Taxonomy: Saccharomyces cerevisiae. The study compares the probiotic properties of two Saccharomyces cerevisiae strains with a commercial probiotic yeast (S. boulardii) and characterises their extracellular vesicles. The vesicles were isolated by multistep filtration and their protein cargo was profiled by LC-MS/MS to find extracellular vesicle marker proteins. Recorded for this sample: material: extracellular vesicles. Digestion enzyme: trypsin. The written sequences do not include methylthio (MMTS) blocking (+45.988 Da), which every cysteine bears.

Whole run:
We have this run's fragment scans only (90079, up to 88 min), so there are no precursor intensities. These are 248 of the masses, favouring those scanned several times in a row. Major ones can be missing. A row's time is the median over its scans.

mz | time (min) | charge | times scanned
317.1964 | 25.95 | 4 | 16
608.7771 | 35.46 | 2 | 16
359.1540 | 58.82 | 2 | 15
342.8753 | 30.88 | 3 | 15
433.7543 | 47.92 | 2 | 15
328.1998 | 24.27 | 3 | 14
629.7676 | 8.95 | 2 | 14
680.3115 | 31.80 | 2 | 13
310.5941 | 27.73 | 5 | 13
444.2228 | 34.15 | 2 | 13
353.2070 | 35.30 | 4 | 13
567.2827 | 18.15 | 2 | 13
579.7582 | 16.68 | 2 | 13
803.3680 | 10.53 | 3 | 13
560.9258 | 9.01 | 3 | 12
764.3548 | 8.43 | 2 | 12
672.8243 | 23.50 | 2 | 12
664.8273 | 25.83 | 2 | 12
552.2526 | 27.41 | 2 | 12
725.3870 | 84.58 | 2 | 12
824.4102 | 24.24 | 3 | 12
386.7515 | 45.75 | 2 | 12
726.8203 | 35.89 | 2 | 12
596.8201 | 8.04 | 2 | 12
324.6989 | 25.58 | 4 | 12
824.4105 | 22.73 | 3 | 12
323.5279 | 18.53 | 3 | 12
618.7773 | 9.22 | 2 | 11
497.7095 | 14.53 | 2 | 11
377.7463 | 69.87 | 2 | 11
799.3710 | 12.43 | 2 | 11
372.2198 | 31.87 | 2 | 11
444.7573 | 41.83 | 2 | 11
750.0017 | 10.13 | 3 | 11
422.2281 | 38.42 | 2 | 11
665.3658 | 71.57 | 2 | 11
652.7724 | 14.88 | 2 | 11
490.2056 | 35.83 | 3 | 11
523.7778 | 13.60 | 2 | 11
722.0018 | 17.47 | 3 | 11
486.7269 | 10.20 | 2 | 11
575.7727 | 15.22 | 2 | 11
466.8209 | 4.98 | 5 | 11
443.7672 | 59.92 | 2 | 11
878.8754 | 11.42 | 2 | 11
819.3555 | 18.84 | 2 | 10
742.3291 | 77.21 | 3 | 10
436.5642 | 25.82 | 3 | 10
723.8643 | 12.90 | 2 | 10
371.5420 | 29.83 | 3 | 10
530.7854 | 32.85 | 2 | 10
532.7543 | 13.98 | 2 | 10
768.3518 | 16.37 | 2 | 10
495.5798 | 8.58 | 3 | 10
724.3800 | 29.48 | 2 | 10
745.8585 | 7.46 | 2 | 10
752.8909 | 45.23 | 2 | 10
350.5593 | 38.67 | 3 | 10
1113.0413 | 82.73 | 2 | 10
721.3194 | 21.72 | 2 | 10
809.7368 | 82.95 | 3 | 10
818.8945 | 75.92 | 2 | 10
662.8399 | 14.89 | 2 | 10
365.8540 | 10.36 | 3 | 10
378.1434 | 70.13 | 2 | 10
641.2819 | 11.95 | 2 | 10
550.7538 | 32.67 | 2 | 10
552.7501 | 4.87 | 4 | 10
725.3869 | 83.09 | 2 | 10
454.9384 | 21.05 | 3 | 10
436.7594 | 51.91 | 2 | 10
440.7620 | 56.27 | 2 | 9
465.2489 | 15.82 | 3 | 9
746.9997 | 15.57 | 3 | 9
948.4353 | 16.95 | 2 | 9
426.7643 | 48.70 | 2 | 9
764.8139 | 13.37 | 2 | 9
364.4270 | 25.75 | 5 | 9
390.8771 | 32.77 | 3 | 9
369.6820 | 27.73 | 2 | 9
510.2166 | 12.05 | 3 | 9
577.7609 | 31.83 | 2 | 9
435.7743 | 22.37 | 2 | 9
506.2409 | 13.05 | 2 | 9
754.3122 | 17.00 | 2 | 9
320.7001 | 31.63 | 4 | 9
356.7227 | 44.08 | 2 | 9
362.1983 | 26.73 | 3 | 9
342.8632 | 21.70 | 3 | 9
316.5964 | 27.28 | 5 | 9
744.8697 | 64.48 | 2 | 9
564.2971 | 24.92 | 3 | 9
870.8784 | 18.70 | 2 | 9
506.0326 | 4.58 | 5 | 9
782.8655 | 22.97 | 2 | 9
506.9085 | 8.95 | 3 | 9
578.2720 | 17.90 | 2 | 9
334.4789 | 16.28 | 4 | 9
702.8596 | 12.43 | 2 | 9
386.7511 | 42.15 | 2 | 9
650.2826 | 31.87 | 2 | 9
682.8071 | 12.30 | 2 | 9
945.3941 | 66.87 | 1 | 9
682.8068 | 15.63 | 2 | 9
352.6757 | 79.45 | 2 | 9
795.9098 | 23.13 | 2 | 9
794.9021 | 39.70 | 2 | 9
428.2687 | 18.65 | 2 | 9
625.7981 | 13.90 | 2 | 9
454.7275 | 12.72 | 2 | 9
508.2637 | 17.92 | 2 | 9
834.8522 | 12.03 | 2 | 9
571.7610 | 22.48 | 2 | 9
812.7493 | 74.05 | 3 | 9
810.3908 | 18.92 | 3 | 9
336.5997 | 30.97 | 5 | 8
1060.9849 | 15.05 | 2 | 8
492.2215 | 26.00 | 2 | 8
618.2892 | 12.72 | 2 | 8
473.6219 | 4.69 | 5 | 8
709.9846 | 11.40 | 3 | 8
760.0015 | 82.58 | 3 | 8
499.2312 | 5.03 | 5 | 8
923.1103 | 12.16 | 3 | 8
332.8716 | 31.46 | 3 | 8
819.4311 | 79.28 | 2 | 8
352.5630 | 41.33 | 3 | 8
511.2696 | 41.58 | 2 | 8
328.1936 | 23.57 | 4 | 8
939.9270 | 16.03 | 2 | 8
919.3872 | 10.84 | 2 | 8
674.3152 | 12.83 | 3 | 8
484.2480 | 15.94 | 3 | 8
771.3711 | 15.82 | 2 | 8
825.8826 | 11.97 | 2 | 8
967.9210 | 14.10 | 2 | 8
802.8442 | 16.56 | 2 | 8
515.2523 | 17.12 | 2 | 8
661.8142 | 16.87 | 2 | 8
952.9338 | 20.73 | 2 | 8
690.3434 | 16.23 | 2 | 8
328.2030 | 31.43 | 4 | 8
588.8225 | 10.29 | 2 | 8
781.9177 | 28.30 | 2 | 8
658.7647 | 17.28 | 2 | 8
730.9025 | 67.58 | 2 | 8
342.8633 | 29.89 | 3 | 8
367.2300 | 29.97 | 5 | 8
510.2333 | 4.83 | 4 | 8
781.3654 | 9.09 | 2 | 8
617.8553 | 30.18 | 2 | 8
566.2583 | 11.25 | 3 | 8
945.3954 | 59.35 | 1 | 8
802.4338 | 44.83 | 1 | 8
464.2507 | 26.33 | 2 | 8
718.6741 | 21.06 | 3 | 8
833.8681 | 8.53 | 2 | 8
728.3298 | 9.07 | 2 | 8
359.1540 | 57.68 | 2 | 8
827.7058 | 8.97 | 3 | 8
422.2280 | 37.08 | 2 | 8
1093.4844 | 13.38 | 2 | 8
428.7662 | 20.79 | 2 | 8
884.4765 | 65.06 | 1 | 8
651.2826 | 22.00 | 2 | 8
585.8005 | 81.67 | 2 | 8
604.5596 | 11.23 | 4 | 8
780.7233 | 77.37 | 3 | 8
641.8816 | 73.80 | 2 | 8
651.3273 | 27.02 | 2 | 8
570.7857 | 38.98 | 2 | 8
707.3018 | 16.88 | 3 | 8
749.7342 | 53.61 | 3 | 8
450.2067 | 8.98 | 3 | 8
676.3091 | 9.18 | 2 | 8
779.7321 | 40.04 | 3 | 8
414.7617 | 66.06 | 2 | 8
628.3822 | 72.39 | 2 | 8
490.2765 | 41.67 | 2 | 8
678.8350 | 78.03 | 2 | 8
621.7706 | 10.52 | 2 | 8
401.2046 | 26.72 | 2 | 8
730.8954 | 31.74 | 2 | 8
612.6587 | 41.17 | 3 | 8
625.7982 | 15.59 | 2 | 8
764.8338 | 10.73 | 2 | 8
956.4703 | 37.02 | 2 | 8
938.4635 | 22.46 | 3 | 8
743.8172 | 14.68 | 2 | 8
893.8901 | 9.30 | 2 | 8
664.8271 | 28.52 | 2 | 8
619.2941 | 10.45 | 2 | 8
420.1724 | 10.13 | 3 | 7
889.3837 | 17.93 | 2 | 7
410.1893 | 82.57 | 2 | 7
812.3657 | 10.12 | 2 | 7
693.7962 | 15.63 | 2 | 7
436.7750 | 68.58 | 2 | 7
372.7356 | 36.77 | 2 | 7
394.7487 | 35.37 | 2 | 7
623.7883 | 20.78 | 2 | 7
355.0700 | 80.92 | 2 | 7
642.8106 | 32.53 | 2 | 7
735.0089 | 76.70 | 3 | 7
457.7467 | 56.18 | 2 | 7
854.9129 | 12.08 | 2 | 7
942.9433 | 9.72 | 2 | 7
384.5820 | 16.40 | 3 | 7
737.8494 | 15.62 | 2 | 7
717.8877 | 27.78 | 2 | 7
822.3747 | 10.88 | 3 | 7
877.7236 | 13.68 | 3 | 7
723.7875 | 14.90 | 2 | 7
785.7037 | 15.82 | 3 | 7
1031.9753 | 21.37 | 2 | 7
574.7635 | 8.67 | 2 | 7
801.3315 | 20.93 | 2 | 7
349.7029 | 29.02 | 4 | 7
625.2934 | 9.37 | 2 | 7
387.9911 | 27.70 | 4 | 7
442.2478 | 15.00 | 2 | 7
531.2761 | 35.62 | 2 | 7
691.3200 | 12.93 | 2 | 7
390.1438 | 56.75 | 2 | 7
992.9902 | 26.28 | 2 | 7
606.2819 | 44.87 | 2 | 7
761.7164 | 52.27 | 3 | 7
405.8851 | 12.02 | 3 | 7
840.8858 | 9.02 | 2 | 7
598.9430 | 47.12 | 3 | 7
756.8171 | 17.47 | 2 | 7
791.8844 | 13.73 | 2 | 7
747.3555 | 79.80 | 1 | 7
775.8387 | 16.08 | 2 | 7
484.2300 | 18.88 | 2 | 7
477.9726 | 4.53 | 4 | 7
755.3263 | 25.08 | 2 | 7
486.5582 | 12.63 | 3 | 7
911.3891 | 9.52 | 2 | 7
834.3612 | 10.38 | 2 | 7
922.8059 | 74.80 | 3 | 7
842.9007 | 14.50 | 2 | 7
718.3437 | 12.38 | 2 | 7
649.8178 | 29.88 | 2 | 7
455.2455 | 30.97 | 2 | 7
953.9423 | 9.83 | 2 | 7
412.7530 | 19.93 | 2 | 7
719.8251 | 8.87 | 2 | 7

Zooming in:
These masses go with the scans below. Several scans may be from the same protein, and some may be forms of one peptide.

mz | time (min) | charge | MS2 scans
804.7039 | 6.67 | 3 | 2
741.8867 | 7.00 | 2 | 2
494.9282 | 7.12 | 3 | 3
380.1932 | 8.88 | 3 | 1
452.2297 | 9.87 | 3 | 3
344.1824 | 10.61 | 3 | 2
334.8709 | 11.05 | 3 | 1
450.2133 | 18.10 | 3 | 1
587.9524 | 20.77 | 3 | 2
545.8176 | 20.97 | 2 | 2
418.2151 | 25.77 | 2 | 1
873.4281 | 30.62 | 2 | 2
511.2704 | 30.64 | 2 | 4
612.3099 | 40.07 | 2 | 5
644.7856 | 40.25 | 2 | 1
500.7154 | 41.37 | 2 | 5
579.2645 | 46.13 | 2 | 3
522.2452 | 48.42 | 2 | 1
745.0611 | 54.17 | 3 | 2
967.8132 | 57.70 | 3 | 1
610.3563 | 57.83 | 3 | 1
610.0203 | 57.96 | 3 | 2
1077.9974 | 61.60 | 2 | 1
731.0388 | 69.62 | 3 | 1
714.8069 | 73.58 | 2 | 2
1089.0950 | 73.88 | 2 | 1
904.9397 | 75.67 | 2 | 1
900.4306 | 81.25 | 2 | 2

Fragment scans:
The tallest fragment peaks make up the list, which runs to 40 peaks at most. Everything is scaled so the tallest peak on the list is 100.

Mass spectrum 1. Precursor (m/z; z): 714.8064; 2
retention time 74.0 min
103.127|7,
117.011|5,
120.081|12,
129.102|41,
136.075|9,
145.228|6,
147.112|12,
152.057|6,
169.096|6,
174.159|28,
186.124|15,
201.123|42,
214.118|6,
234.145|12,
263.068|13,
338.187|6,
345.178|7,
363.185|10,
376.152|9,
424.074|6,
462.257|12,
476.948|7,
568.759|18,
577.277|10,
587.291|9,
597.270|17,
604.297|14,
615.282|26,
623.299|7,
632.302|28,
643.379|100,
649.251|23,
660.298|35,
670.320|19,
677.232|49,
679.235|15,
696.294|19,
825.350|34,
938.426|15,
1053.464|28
Proposed sequence: DLM(ox)DLCDVVESK [near certain]
Protein: DNA-directed RNA polymerases I and III subunit RPAC2 (RPC19, P28000)
Annotation: y_1-H2O 129.10 | y_1 147.11 | a_2 201.12 | y_2 234.15 | y_3-H2O 345.18 | y_3 363.19 | b_3 376.15 | y_4 462.26 | y_7 825.35 | y_8 938.43 | y_9 1053.46

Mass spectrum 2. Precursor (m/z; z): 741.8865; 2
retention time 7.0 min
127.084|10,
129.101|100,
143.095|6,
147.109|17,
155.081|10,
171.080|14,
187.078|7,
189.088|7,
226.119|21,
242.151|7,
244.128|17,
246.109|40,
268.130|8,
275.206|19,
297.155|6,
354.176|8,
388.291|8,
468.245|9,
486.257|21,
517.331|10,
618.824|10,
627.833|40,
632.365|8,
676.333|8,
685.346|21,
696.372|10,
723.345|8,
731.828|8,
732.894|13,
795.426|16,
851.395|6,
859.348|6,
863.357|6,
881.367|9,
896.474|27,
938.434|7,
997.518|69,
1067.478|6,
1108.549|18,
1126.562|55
Proposed sequence: LDKETTYDEIKK [near certain]
Protein: Glyceraldehyde-3-phosphate dehydrogenase 3 (TDH3, P00359) (or a close relative)
Annotation: y_1-H2O 129.10 | int. DK 244.13 | y_2 275.21 | y_3 388.29 | b_4-H2O 468.25 | b_4 486.26 | y_4 517.33 | y_10-H2O++ 618.82 | y_10++ 627.83 | y_5 632.37 | y_11++ 685.35 | y_6 795.43 | y_7 896.47 | y_8 997.52 | y_9-H2O 1108.55 | y_9 1126.56

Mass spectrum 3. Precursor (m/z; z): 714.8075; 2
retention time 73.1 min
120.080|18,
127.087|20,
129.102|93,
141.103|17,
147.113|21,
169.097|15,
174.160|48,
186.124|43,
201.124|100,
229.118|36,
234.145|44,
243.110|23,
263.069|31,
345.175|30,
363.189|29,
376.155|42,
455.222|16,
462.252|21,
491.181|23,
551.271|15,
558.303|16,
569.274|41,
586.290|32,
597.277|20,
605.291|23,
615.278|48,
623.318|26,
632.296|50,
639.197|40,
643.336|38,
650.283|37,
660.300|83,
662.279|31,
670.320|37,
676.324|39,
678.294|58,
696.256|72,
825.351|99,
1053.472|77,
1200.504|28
The same precursor as scan 1. Recurring here: scan 1's b_3, y_1, y_2, y_3, y_4, y_7 and y_9.
Proposed sequence: DLM(ox)DLCDVVESK [near certain]
Protein: DNA-directed RNA polymerases I and III subunit RPAC2 (RPC19, P28000)
Annotation: y_1-H2O 129.10 | y_1 147.11 | a_2 201.12 | b_2 229.12 | y_2 234.15 | y_3-H2O 345.18 | y_3 363.19 | b_3 376.16 | y_4 462.25 | b_4 491.18 | y_7 825.35 | y_9 1053.47 | y_10 1200.50

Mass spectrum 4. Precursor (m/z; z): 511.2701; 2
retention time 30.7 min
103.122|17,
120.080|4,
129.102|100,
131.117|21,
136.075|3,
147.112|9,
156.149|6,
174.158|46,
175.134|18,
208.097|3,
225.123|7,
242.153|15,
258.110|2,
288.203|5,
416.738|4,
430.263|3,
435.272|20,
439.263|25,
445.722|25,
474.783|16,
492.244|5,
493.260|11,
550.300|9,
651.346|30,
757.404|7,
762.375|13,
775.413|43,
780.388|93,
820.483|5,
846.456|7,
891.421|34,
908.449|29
Proposed sequence: IQETDFLR [near certain]
Annotation: F immonium 120.08 | b_2-NH3 225.12 | b_2 242.15 | int. QE 258.11 | y_2 288.20 | y_3 435.27 | y_7-H2O++ 445.72 | y_4 550.30 | y_5 651.35 | y_6-H2O 762.38 | y_6 780.39 | y_7-NH3 891.42 | y_7 908.45

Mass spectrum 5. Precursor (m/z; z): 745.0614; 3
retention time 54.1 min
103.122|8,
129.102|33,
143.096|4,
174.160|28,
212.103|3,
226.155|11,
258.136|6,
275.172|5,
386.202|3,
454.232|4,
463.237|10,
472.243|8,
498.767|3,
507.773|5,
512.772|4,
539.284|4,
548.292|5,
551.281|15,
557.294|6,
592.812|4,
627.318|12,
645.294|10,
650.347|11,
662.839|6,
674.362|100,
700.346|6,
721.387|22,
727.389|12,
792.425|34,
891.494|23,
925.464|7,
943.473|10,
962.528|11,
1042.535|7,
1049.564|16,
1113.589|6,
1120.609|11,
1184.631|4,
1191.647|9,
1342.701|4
Proposed sequence: PKPTSTTETVAASAVAAVFEQK [near certain]
Protein: Pyruvate kinase 1 (CDC19, P00549)
Annotation: y_1-H2O 129.10 | b_2 226.16 | y_2 275.17 | y_3-H2O 386.20 | b_9-H2O++ 463.24 | b_9++ 472.24 | b_10-H2O++ 512.77 | b_11-H2O++ 548.29 | y_4 551.28 | b_11++ 557.29 | b_12++ 592.81 | b_13-H2O++ 627.32 | y_5 650.35 | b_14-H2O++ 662.84 | y_6 721.39 | y_7 792.43 | y_8 891.49 | b_9-H2O 925.46 | b_9 943.47 | y_9 962.53 | b_10 1042.54 | y_10 1049.56 | b_11 1113.59 | y_11 1120.61 | b_12 1184.63 | y_12 1191.65 | b_14 1342.70

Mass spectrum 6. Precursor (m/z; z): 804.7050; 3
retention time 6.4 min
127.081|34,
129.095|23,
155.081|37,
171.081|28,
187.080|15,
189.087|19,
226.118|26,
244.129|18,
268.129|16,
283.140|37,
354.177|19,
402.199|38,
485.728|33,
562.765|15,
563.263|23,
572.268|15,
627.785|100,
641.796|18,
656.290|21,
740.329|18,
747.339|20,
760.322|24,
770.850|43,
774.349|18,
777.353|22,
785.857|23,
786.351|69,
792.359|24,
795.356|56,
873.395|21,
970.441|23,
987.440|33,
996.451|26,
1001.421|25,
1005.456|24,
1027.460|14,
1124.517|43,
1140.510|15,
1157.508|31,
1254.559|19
Proposed sequence: unassigned

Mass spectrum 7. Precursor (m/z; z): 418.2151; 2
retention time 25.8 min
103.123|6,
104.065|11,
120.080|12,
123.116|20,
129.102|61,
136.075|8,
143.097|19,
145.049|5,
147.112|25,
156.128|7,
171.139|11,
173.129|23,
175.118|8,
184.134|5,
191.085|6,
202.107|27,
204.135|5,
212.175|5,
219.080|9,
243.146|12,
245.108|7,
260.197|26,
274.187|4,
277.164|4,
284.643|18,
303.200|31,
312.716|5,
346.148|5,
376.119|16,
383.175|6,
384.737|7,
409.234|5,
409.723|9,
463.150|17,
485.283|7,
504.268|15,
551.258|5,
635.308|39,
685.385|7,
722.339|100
Proposed sequence: LSMEDLK [near certain]
Protein: Glucose-6-phosphate 1-dehydrogenase (ZWF1, A6ZRK2)
Annotation: y_1-H2O 129.10 | y_1 147.11 | a_2 173.13 | y_2 260.20 | int. MED 376.12 | int. SMED 463.15 | y_4 504.27 | y_5 635.31 | y_6 722.34

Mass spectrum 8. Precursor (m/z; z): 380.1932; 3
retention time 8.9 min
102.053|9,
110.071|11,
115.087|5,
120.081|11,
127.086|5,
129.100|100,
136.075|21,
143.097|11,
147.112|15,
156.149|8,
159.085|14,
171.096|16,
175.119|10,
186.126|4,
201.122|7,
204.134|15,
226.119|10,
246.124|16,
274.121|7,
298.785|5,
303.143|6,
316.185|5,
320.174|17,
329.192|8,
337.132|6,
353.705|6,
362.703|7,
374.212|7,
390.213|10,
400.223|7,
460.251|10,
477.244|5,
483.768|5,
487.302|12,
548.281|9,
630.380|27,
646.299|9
Proposed sequence: YRVENSWGK [near certain]
Protein: Cysteine proteinase 1, mitochondrial (LAP3, Q01532)
Annotation: Y immonium 136.08 | y_1 147.11 | y_2 204.13 | b_2-NH3 303.14 | b_2 320.17 | y_3 390.21 | y_4 477.24 | b_4 548.28

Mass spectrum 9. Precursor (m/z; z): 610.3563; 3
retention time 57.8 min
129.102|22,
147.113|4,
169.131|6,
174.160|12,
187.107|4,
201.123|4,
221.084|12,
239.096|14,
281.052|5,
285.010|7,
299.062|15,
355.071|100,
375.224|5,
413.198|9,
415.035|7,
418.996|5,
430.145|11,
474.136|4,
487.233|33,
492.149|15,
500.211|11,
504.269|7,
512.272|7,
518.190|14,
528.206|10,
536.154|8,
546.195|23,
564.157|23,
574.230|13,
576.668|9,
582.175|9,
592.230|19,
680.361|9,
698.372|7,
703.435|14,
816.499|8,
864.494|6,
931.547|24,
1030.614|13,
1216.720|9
Proposed sequence: VPTVDVSVVDLTVKLDK with an M+2 precursor [near certain]
Protein: Glyceraldehyde-3-phosphate dehydrogenase 3 (TDH3, P00359) (or a close relative)
Annotation: y_1-H2O 129.10 | y_1 147.11 | a_2 169.13 | y_3 375.22 | b_5 512.27 | y_16+++ 576.67 | b_7-H2O 680.36 | b_7 698.37 | y_6 703.44 | y_16++ 864.49 | y_8 931.55 | y_9 1030.61 | y_11 1216.72

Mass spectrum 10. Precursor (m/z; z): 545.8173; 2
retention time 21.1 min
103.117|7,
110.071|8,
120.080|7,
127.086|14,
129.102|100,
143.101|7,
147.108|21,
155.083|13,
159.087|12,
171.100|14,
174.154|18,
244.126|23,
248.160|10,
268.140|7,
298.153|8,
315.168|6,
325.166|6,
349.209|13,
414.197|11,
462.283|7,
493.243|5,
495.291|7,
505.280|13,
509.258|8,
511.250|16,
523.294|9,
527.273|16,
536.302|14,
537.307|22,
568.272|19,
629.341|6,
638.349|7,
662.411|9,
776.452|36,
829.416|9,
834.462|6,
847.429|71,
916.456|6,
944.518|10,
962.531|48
Proposed sequence: KWNSLLTTK [near certain]
Protein: Cysteine proteinase 1, mitochondrial (LAP3, Q01532)
Annotation: y_1-H2O 129.10 | y_2 248.16 | b_2-NH3 298.15 | int. NSL 315.17 | y_3 349.21 | precursor-NH3++ 537.31 | b_5 629.34 | y_6 662.41 | y_7 776.45 | b_8 944.52 | y_8 962.53

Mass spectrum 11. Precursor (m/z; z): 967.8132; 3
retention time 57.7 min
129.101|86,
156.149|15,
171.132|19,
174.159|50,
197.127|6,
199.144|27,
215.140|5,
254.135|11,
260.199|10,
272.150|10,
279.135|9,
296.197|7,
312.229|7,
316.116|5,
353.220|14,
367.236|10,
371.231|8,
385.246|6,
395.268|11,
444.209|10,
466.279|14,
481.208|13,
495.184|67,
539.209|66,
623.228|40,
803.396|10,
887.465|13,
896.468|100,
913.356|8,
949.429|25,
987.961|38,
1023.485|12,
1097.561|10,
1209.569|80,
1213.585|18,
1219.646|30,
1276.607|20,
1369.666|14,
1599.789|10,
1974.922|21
Proposed sequence: VVITAPSSTAPMFVMGVN(deam)EDKYTSDLK [likely]
Protein: a variant or close relative of Glyceraldehyde-3-phosphate dehydrogenase 3 (TDH3, P00359), if the peptide is right
Annotation: y_1-H2O 129.10 | b_2 199.14 | y_2 260.20 | b_3 312.23 | int. VITA 385.25 | b_4-H2O 395.27 | int. PSSTA 444.21 | y_17++ 987.96 | y_18++ 1023.49 | y_22++ 1209.57 | y_12 1369.67 | y_17 1974.92

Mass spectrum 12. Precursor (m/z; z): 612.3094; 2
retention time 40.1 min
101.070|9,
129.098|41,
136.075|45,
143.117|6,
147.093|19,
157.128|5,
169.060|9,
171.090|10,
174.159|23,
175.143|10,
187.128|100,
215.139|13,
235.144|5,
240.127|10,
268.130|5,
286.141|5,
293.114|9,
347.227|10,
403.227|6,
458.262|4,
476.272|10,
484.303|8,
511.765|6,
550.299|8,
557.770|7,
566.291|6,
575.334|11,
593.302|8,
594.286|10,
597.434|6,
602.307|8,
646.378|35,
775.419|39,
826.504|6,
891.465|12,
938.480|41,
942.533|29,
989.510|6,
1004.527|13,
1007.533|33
Proposed sequence: EGVYEAVESLK [near certain]
Protein: Isocitrate dehydrogenase [NAD] subunit 1, mitochondrial (IDH1, P28834)
Annotation: Y immonium 136.08 | b_2-H2O 169.06 | b_3-H2O 268.13 | b_3 286.14 | y_3 347.23 | y_4-H2O 458.26 | y_4 476.27 | y_5 575.33 | y_6 646.38 | y_7 775.42 | y_8 938.48

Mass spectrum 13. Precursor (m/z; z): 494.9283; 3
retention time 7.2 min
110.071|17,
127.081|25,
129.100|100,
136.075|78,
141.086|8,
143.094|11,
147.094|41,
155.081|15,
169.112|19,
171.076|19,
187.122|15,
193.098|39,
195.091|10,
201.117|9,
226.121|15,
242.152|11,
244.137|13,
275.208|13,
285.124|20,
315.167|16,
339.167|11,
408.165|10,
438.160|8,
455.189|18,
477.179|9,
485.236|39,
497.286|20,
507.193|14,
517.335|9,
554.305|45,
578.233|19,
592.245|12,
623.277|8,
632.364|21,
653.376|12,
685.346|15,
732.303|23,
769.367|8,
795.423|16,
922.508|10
Same neutral mass as scan 2, at another charge and at about the same time. Shared peaks include that scan's y_2, y_4, y_5, y_6 and y_11++.
Proposed sequence: LDKETTYDEIKK [very likely]
Protein: Glyceraldehyde-3-phosphate dehydrogenase 3 (TDH3, P00359) (or a close relative)
Annotation: Y immonium 136.08 | y_2 275.21 | y_4 517.34 | y_5 632.36 | y_11++ 685.35 | y_6 795.42

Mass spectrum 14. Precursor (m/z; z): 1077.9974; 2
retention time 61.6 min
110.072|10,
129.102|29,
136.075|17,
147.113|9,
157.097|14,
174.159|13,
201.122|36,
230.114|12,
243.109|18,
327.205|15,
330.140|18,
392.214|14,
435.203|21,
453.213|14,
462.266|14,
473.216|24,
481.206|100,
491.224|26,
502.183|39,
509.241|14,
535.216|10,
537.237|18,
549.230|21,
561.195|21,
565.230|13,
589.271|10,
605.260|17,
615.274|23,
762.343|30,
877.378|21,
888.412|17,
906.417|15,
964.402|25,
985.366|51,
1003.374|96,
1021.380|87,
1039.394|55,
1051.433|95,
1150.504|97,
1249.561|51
Proposed sequence: GVLGYTEDAVVSSDFLGDSHS [near certain]
Protein: Glyceraldehyde-3-phosphate dehydrogenase 3 (TDH3, P00359)
Annotation: H immonium 110.07 | a_2 129.10 | Y immonium 136.08 | b_2 157.10 | y_2 243.11 | b_4 327.21 | y_3 330.14 | y_6 615.27 | y_7 762.34 | y_8 877.38 | b_9-H2O 888.41 | b_9 906.42 | y_9 964.40 | y_10 1051.43 | y_11 1150.50 | y_12 1249.56

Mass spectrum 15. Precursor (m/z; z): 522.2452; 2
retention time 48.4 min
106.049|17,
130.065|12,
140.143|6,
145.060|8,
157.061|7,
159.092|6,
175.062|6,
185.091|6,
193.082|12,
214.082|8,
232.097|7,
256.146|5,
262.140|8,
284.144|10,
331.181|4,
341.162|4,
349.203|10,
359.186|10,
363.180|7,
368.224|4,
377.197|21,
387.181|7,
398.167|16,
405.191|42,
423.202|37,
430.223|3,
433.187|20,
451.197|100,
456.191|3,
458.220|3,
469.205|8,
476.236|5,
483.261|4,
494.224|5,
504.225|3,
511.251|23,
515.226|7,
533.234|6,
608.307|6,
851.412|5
Proposed sequence: DPANLPWGSS [near certain]
Protein: Glyceraldehyde-3-phosphate dehydrogenase 3 (TDH3, P00359)
Annotation: y_1 106.05 | W immonium 159.09 | a_2 185.09 | y_2 193.08 | y_3-H2O 232.10 | int. PWG 341.16 | b_4 398.17 | b_5-NH3 494.22 | b_5 511.25 | y_5-H2O 515.23 | y_5 533.23 | b_6 608.31 | b_8 851.41

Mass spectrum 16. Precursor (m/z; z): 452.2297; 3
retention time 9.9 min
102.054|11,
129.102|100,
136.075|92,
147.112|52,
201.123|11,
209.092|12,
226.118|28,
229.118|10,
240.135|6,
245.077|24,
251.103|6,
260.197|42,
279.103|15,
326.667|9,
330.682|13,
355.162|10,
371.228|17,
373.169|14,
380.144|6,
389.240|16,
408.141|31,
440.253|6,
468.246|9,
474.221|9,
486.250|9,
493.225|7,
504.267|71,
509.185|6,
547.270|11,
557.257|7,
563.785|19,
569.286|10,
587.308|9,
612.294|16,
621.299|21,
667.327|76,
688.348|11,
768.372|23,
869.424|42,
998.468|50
Against scan 2, the neutral mass is about 128.09 Da lighter. Shared peaks include that scan's b_4. Shifted by that mass: scan 2's y_2 to 147.11 (y_1 here), y_3 to 260.20 (y_2 here), y_4 to 389.24 (y_3 here), y_5 to 504.27 (y_4 here), y_6 to 667.33 (y_5 here).
Proposed sequence: LDKETTYDEIK [near certain]
Protein: Glyceraldehyde-3-phosphate dehydrogenase 3 (TDH3, P00359) (or a close relative)
Annotation: E immonium 102.05 | y_1-H2O 129.10 | Y immonium 136.08 | y_1 147.11 | a_2 201.12 | b_2 229.12 | int. DE 245.08 | y_2 260.20 | int. DKE-H2O 355.16 | y_3-H2O 371.23 | int. DKE 373.17 | int. TYD 380.14 | y_3 389.24 | int. YDE 408.14 | b_4-H2O 468.25 | int. DKET 474.22 | b_4 486.25 | y_4 504.27 | int. TYDE 509.19 | y_9++ 563.79 | b_5-H2O 569.29 | b_5 587.31 | y_10-H2O++ 612.29 | y_10++ 621.30 | y_5 667.33 | b_6 688.35 | y_6 768.37 | y_7 869.42 | y_8 998.47

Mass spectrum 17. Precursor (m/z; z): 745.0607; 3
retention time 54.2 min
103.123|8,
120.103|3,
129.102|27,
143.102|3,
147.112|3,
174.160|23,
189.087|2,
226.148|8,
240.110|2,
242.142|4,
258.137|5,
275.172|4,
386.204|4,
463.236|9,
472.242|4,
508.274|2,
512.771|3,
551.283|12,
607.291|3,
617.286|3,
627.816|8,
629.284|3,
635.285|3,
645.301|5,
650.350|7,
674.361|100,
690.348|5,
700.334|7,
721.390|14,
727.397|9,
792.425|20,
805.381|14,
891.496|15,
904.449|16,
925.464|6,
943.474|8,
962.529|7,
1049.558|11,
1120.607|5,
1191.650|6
Same precursor as scan 5 and at about the same time. The peaks in common include scan 5's y_5, y_6, y_7, y_8, y_9, y_10, y_11 and y_12.
Proposed sequence: PKPTSTTETVAASAVAAVFEQK [near certain]
Protein: Pyruvate kinase 1 (CDC19, P00549)
Annotation: y_1-H2O 129.10 | y_1 147.11 | y_2 275.17 | y_3-H2O 386.20 | b_9-H2O++ 463.24 | b_9++ 472.24 | b_10-H2O++ 512.77 | y_4 551.28 | b_13-NH3++ 627.82 | y_5 650.35 | y_6 721.39 | y_7 792.43 | y_8 891.50 | b_9-H2O 925.46 | b_9 943.47 | y_9 962.53 | y_10 1049.56 | y_11 1120.61 | y_12 1191.65

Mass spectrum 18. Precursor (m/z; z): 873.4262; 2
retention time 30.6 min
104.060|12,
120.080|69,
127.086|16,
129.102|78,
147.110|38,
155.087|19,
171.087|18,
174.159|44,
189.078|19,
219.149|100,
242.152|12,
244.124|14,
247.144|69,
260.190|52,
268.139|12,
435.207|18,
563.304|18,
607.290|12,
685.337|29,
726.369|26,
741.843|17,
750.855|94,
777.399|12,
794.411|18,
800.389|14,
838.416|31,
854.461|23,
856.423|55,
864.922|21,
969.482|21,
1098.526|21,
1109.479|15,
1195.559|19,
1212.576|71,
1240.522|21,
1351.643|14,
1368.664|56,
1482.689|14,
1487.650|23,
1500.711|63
Proposed sequence: FVMGVNEDKYTSDLK [near certain]
Protein: a variant or close relative of Glyceraldehyde-3-phosphate dehydrogenase 3 (TDH3, P00359)
Annotation: F immonium 120.08 | y_1-H2O 129.10 | y_1 147.11 | a_2 219.15 | b_2 247.14 | b_4 435.21 | y_5 563.30 | y_6 726.37 | y_13-NH3++ 741.84 | y_7 854.46 | y_8 969.48 | y_9 1098.53 | y_10-NH3 1195.56 | y_10 1212.58 | y_12-NH3 1351.64 | y_12 1368.66 | y_13-NH3 1482.69

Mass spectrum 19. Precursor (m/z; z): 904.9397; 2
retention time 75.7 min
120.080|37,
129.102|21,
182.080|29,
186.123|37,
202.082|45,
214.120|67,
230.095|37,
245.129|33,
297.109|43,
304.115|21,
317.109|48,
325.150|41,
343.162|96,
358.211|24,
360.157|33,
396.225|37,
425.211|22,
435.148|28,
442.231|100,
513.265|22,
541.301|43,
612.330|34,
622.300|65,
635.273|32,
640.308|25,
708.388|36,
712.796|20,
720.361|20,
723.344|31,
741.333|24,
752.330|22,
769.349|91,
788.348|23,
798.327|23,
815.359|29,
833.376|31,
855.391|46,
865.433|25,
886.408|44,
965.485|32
Proposed sequence: NVEVVALNDPFISNDY [near certain]
Protein: Glyceraldehyde-3-phosphate dehydrogenase 2 (TDH2, P00358)
Annotation: F immonium 120.08 | y_1 182.08 | a_2 186.12 | int. SN 202.08 | b_2 214.12 | int. PF 245.13 | y_2 297.11 | int. SND 317.11 | b_3-H2O 325.15 | b_3 343.16 | int. PFI 358.21 | int. DPF 360.16 | b_4 442.23 | b_5 541.30 | b_6 612.33 | b_7-NH3 708.39 | y_7 855.39

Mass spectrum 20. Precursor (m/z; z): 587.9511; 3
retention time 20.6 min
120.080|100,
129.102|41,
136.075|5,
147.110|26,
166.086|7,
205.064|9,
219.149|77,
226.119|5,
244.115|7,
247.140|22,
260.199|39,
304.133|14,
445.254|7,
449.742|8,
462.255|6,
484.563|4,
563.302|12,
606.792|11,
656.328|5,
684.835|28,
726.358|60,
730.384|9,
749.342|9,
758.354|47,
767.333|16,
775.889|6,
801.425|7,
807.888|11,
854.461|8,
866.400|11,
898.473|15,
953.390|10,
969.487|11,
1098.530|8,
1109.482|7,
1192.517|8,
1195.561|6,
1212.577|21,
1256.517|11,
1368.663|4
Relative to scan 18, this peptide measures about 15.99 Da heavier. The peaks in common include that scan's y_1, y_5, y_6, y_7, y_8, y_9, y_10 and y_12.
Proposed sequence: FVM(ox)GVNEDKYTSDLK [near certain]
Protein: a variant or close relative of Glyceraldehyde-3-phosphate dehydrogenase 3 (TDH3, P00359)
Annotation: F immonium 120.08 | y_1-H2O 129.10 | Y immonium 136.08 | y_1 147.11 | int. M(ox)G 205.06 | a_2 219.15 | b_2 247.14 | y_2 260.20 | int. VM(ox)G 304.13 | y_4 462.26 | y_5 563.30 | y_10++ 606.79 | y_11++ 656.33 | y_12++ 684.84 | y_6 726.36 | y_13-H2O++ 749.34 | y_13++ 758.35 | y_14-CH4SO++ 775.89 | y_14++ 807.89 | y_7 854.46 | y_8 969.49 | y_9 1098.53 | y_10-NH3 1195.56 | y_10 1212.58 | y_12 1368.66

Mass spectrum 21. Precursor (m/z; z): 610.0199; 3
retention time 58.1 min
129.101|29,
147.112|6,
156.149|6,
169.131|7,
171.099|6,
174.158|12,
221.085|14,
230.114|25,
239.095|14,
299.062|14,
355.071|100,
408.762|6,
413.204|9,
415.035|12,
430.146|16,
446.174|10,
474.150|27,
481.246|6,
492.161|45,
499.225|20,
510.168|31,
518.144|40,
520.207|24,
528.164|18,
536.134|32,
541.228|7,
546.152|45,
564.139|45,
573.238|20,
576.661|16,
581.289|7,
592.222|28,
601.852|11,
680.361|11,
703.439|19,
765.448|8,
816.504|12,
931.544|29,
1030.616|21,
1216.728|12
Proposed sequence: VPTVDVSVVDLTVKLDK with an M+1 precursor [very likely]
Protein: Glyceraldehyde-3-phosphate dehydrogenase 3 (TDH3, P00359) (or a close relative)
Annotation: y_1-H2O 129.10 | y_1 147.11 | a_2 169.13 | y_7++ 408.76 | y_16+++ 576.66 | b_7-H2O 680.36 | y_6 703.44 | y_14++ 765.45 | y_7 816.50 | y_8 931.54 | y_9 1030.62 | y_11 1216.73

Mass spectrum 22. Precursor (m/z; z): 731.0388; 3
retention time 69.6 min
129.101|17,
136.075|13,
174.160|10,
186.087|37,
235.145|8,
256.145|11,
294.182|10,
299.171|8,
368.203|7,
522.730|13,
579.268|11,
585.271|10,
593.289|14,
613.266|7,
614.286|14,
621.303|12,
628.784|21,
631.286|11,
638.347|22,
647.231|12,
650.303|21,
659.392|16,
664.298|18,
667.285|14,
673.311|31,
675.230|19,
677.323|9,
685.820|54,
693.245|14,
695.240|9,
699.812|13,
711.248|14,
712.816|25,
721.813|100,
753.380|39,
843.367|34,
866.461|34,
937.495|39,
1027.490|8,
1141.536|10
Proposed sequence: ANLPWGSSNVDIAIDSTGVFK [very likely]
Protein: Glyceraldehyde-3-phosphate dehydrogenase 3 (TDH3, P00359)
Annotation: y_1-H2O 129.10 | b_2 186.09 | y_2 294.18 | b_3 299.17 | b_6-H2O 621.30 | y_6 638.35 | y_7 753.38 | y_8 866.46 | y_9 937.50 | b_11 1141.54

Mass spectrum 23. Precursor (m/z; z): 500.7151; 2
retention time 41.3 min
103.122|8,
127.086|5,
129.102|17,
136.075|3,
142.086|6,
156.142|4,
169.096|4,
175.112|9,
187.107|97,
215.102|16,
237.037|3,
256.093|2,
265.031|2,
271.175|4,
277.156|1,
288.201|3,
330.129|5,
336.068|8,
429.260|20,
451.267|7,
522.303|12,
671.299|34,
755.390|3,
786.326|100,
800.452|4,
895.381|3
Proposed sequence: DVDCAYLR [near certain]
Annotation: Y immonium 136.08 | a_2 187.11 | b_2 215.10 | int. DC-CO 237.04 | int. DC 265.03 | y_2-NH3 271.18 | int. YL 277.16 | y_2 288.20 | b_3 330.13 | int. DCA 336.07 | y_3 451.27 | y_4 522.30 | y_5 671.30 | y_6 786.33

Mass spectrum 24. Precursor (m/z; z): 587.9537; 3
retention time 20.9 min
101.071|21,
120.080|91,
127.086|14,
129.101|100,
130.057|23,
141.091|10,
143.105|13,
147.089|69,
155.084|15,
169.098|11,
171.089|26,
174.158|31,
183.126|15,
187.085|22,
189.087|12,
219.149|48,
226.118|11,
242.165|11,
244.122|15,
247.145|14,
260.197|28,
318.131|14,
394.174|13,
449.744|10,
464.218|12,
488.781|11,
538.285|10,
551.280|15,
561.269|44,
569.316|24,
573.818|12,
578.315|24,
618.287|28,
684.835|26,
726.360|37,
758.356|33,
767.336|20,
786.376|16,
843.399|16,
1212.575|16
The same precursor as scan 20 and at about the same time. Recurring here: scan 20's b_2, y_2, y_6, y_10, y_12++ and y_13++.
Proposed sequence: FVM(ox)GVNEDKYTSDLK [likely]
Protein: a variant or close relative of Glyceraldehyde-3-phosphate dehydrogenase 3 (TDH3, P00359), if the peptide is right
Annotation: F immonium 120.08 | y_1-H2O 129.10 | a_2 219.15 | b_2 247.15 | y_2 260.20 | b_3 394.17 | y_12++ 684.84 | y_6 726.36 | y_13++ 758.36 | y_10 1212.58

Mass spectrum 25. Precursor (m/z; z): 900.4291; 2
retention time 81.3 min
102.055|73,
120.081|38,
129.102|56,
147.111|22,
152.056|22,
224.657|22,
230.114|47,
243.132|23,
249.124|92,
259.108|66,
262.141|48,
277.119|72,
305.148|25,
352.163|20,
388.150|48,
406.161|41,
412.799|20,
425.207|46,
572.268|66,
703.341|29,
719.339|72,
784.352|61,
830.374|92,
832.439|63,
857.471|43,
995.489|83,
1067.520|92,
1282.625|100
Proposed sequence: EFELSQAYLFFYDK [near certain]
Protein: Cysteine proteinase 1, mitochondrial (LAP3, Q01532)
Annotation: a_1 102.06 | F immonium 120.08 | y_1-H2O 129.10 | y_1 147.11 | int. EL 243.13 | a_2 249.12 | b_2-H2O 259.11 | y_2 262.14 | b_2 277.12 | b_3-H2O 388.15 | b_3 406.16 | y_3 425.21 | y_4 572.27 | y_5 719.34 | y_6 832.44 | y_7 995.49

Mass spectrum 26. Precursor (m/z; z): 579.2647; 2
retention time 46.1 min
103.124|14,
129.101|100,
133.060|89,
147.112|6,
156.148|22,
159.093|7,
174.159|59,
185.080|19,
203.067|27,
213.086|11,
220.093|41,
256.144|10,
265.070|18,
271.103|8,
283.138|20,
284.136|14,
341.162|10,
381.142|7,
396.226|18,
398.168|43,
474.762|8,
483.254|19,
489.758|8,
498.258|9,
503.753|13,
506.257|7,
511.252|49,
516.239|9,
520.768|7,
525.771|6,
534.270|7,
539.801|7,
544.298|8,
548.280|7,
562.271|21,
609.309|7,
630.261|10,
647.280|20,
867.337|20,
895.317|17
Relative to scan 15, this peptide measures about 114.04 Da heavier. The peaks in common include scan 15's b_4 and b_5. Shifted by that mass: that scan's y_1 to 220.09 (y_2 here), y_5 to 647.28 (y_6 here).
Proposed sequence: DPANLPWGSSN [near certain]
Protein: Glyceraldehyde-3-phosphate dehydrogenase 3 (TDH3, P00359)
Annotation: y_1 133.06 | W immonium 159.09 | y_2-NH3 203.07 | b_2 213.09 | y_2 220.09 | int. PAN 283.14 | int. PWG 341.16 | b_4-NH3 381.14 | int. PANL 396.23 | b_4 398.17 | a_5 483.25 | b_5 511.25 | y_6 647.28

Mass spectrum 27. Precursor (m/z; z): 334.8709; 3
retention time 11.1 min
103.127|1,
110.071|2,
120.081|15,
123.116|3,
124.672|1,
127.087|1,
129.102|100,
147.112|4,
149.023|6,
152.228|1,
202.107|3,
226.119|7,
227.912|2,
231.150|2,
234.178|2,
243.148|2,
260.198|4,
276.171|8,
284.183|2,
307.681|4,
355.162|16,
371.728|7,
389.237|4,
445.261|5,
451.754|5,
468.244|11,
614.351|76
Proposed sequence: IFKPQEIK [near certain]
Protein: Proteasome subunit alpha type-3 (PRE9, P23638)
Annotation: F immonium 120.08 | y_1-H2O 129.10 | y_1 147.11 | int. PQ 226.12 | b_2-H2O 243.15 | y_2 260.20 | int. FK 276.17 | b_5++ 307.68 | int. PQE 355.16 | y_6++ 371.73 | y_3 389.24 | y_7++ 445.26 | int. PQEI 468.24 | y_5 614.35

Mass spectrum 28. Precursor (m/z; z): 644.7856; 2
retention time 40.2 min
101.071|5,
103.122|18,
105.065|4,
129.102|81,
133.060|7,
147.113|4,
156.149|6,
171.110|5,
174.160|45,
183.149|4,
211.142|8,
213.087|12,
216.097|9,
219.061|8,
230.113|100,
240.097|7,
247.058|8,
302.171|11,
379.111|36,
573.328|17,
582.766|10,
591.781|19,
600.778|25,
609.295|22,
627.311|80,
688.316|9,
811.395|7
Proposed sequence: SQQQEPLVCPN [near certain]
Annotation: Q immonium 101.07 | y_1 133.06 | y_2-NH3 213.09 | b_2 216.10 | y_2 230.11 | y_3 379.11 | y_6 688.32 | b_7 811.40

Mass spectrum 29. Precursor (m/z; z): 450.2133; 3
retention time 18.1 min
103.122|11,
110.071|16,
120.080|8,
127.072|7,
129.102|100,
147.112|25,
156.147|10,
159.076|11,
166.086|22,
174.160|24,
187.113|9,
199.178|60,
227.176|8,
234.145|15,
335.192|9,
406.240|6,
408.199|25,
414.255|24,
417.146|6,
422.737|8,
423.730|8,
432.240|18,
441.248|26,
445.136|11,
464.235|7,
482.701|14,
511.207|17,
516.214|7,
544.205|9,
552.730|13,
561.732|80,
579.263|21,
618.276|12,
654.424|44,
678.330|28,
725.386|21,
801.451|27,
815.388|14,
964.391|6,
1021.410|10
Proposed sequence: LITGCHVDETSK [near certain]
Protein: Cysteine proteinase 1, mitochondrial (LAP3, Q01532)
Annotation: H immonium 110.07 | y_1-H2O 129.10 | y_1 147.11 | int. TG 159.08 | a_2 199.18 | b_2 227.18 | y_2 234.15 | y_3 335.19 | y_7++ 408.20 | int. TGCH 445.14 | y_4 464.24 | y_8++ 482.70 | y_9++ 511.21 | y_10-H2O++ 552.73 | y_10++ 561.73 | y_5 579.26 | y_11++ 618.28 | y_6 678.33 | y_7 815.39 | y_8 964.39 | y_9 1021.41

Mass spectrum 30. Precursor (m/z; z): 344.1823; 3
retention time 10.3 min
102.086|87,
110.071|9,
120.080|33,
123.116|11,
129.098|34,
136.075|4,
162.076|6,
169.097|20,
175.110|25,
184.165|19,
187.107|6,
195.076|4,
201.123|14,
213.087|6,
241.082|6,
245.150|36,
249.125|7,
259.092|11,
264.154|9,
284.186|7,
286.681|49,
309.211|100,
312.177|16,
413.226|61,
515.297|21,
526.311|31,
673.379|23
Proposed sequence: VEEFITHR [near certain]
Protein: S-(hydroxymethyl)glutathione dehydrogenase (SFA1, P32771)
Annotation: H immonium 110.07 | F immonium 120.08 | a_2 201.12 | y_2 312.18 | y_3 413.23 | y_4 526.31 | y_5 673.38

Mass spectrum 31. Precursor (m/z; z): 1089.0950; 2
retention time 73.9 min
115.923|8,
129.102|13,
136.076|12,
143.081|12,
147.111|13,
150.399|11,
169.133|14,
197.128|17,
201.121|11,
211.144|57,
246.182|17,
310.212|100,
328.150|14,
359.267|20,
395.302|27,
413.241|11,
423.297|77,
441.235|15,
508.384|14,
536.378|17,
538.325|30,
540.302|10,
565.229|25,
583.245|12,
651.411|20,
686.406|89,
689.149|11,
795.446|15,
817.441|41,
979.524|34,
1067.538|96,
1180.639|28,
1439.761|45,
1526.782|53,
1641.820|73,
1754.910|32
Proposed sequence: IPVLLDSGTTISYMPTELVK [near certain]
Protein: Aspartic proteinase MKC7 (MKC7, P53379)
Annotation: y_1-H2O 129.10 | Y immonium 136.08 | y_1 147.11 | int. PV-CO 169.13 | int. PV 197.13 | int. IS 201.12 | b_2 211.14 | y_2 246.18 | b_3 310.21 | int. PTE 328.15 | y_3 359.27 | a_4 395.30 | b_4 423.30 | int. PTEL 441.24 | a_5 508.38 | b_5 536.38 | int. PVLLD 538.33 | int. PTELV 540.30 | b_6 651.41 | y_6 686.41 | b_8 795.45 | y_7 817.44 | y_9 1067.54 | y_10 1180.64 | y_13 1439.76 | y_14 1526.78 | y_15 1641.82 | y_16 1754.91

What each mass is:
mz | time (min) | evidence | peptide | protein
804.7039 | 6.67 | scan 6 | unlabelled | -
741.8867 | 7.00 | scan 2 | LDKETTYDEIKK | TDH3 (or a close relative)
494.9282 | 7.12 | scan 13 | LDKETTYDEIKK | TDH3 (or a close relative)
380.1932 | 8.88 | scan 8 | YRVENSWGK | LAP3
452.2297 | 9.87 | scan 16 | LDKETTYDEIK | TDH3 (or a close relative)
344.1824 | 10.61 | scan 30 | VEEFITHR | SFA1
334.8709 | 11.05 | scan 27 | IFKPQEIK | PRE9
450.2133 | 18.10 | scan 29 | LITGCHVDETSK | LAP3
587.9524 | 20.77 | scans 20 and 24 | FVM(ox)GVNEDKYTSDLK | a variant or close relative of TDH3
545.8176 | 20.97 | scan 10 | KWNSLLTTK | LAP3
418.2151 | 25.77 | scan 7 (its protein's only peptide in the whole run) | LSMEDLK | ZWF1 (rests on one peptide)
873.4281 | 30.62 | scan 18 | FVMGVNEDKYTSDLK | a variant or close relative of TDH3
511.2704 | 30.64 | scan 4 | IQETDFLR | -
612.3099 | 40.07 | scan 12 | EGVYEAVESLK | IDH1
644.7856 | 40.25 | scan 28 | SQQQEPLVCPN | -
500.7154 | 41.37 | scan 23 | DVDCAYLR | -
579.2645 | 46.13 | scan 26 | DPANLPWGSSN | TDH3
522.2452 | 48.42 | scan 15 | DPANLPWGSS | TDH3
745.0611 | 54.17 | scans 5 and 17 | PKPTSTTETVAASAVAAVFEQK | CDC19
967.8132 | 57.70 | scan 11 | VVITAPSSTAPMFVMGVN(deam)EDKYTSDLK (uncertain) | a variant or close relative of TDH3, if the peptide is right
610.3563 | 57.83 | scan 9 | VPTVDVSVVDLTVKLDK with an M+2 precursor | TDH3 (or a close relative)
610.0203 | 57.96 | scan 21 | VPTVDVSVVDLTVKLDK with an M+1 precursor | TDH3 (or a close relative)
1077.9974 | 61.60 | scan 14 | GVLGYTEDAVVSSDFLGDSHS | TDH3
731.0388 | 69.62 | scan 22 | ANLPWGSSNVDIAIDSTGVFK | TDH3
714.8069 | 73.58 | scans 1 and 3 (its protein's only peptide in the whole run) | DLM(ox)DLCDVVESK | RPC19 (rests on one peptide)
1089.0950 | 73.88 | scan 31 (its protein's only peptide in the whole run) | IPVLLDSGTTISYMPTELVK | MKC7 (rests on one peptide)
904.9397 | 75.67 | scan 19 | NVEVVALNDPFISNDY | TDH2
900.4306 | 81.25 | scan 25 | EFELSQAYLFFYDK | LAP3

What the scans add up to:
- Scans 2, 9, 13, 14, 15, 16, 18, 20, 21, 22 and 26: 8 peptides of Glyceraldehyde-3-phosphate dehydrogenase 3 (TDH3, P00359) or of its close relatives. Scans 11 and 24 may belong here too.
- Scans 8, 10, 25 and 29: 4 peptides of Cysteine proteinase 1, mitochondrial (LAP3, Q01532). These scans cover residues 123-136, 204-212, 401-412 and 417-425 of its 483 residues.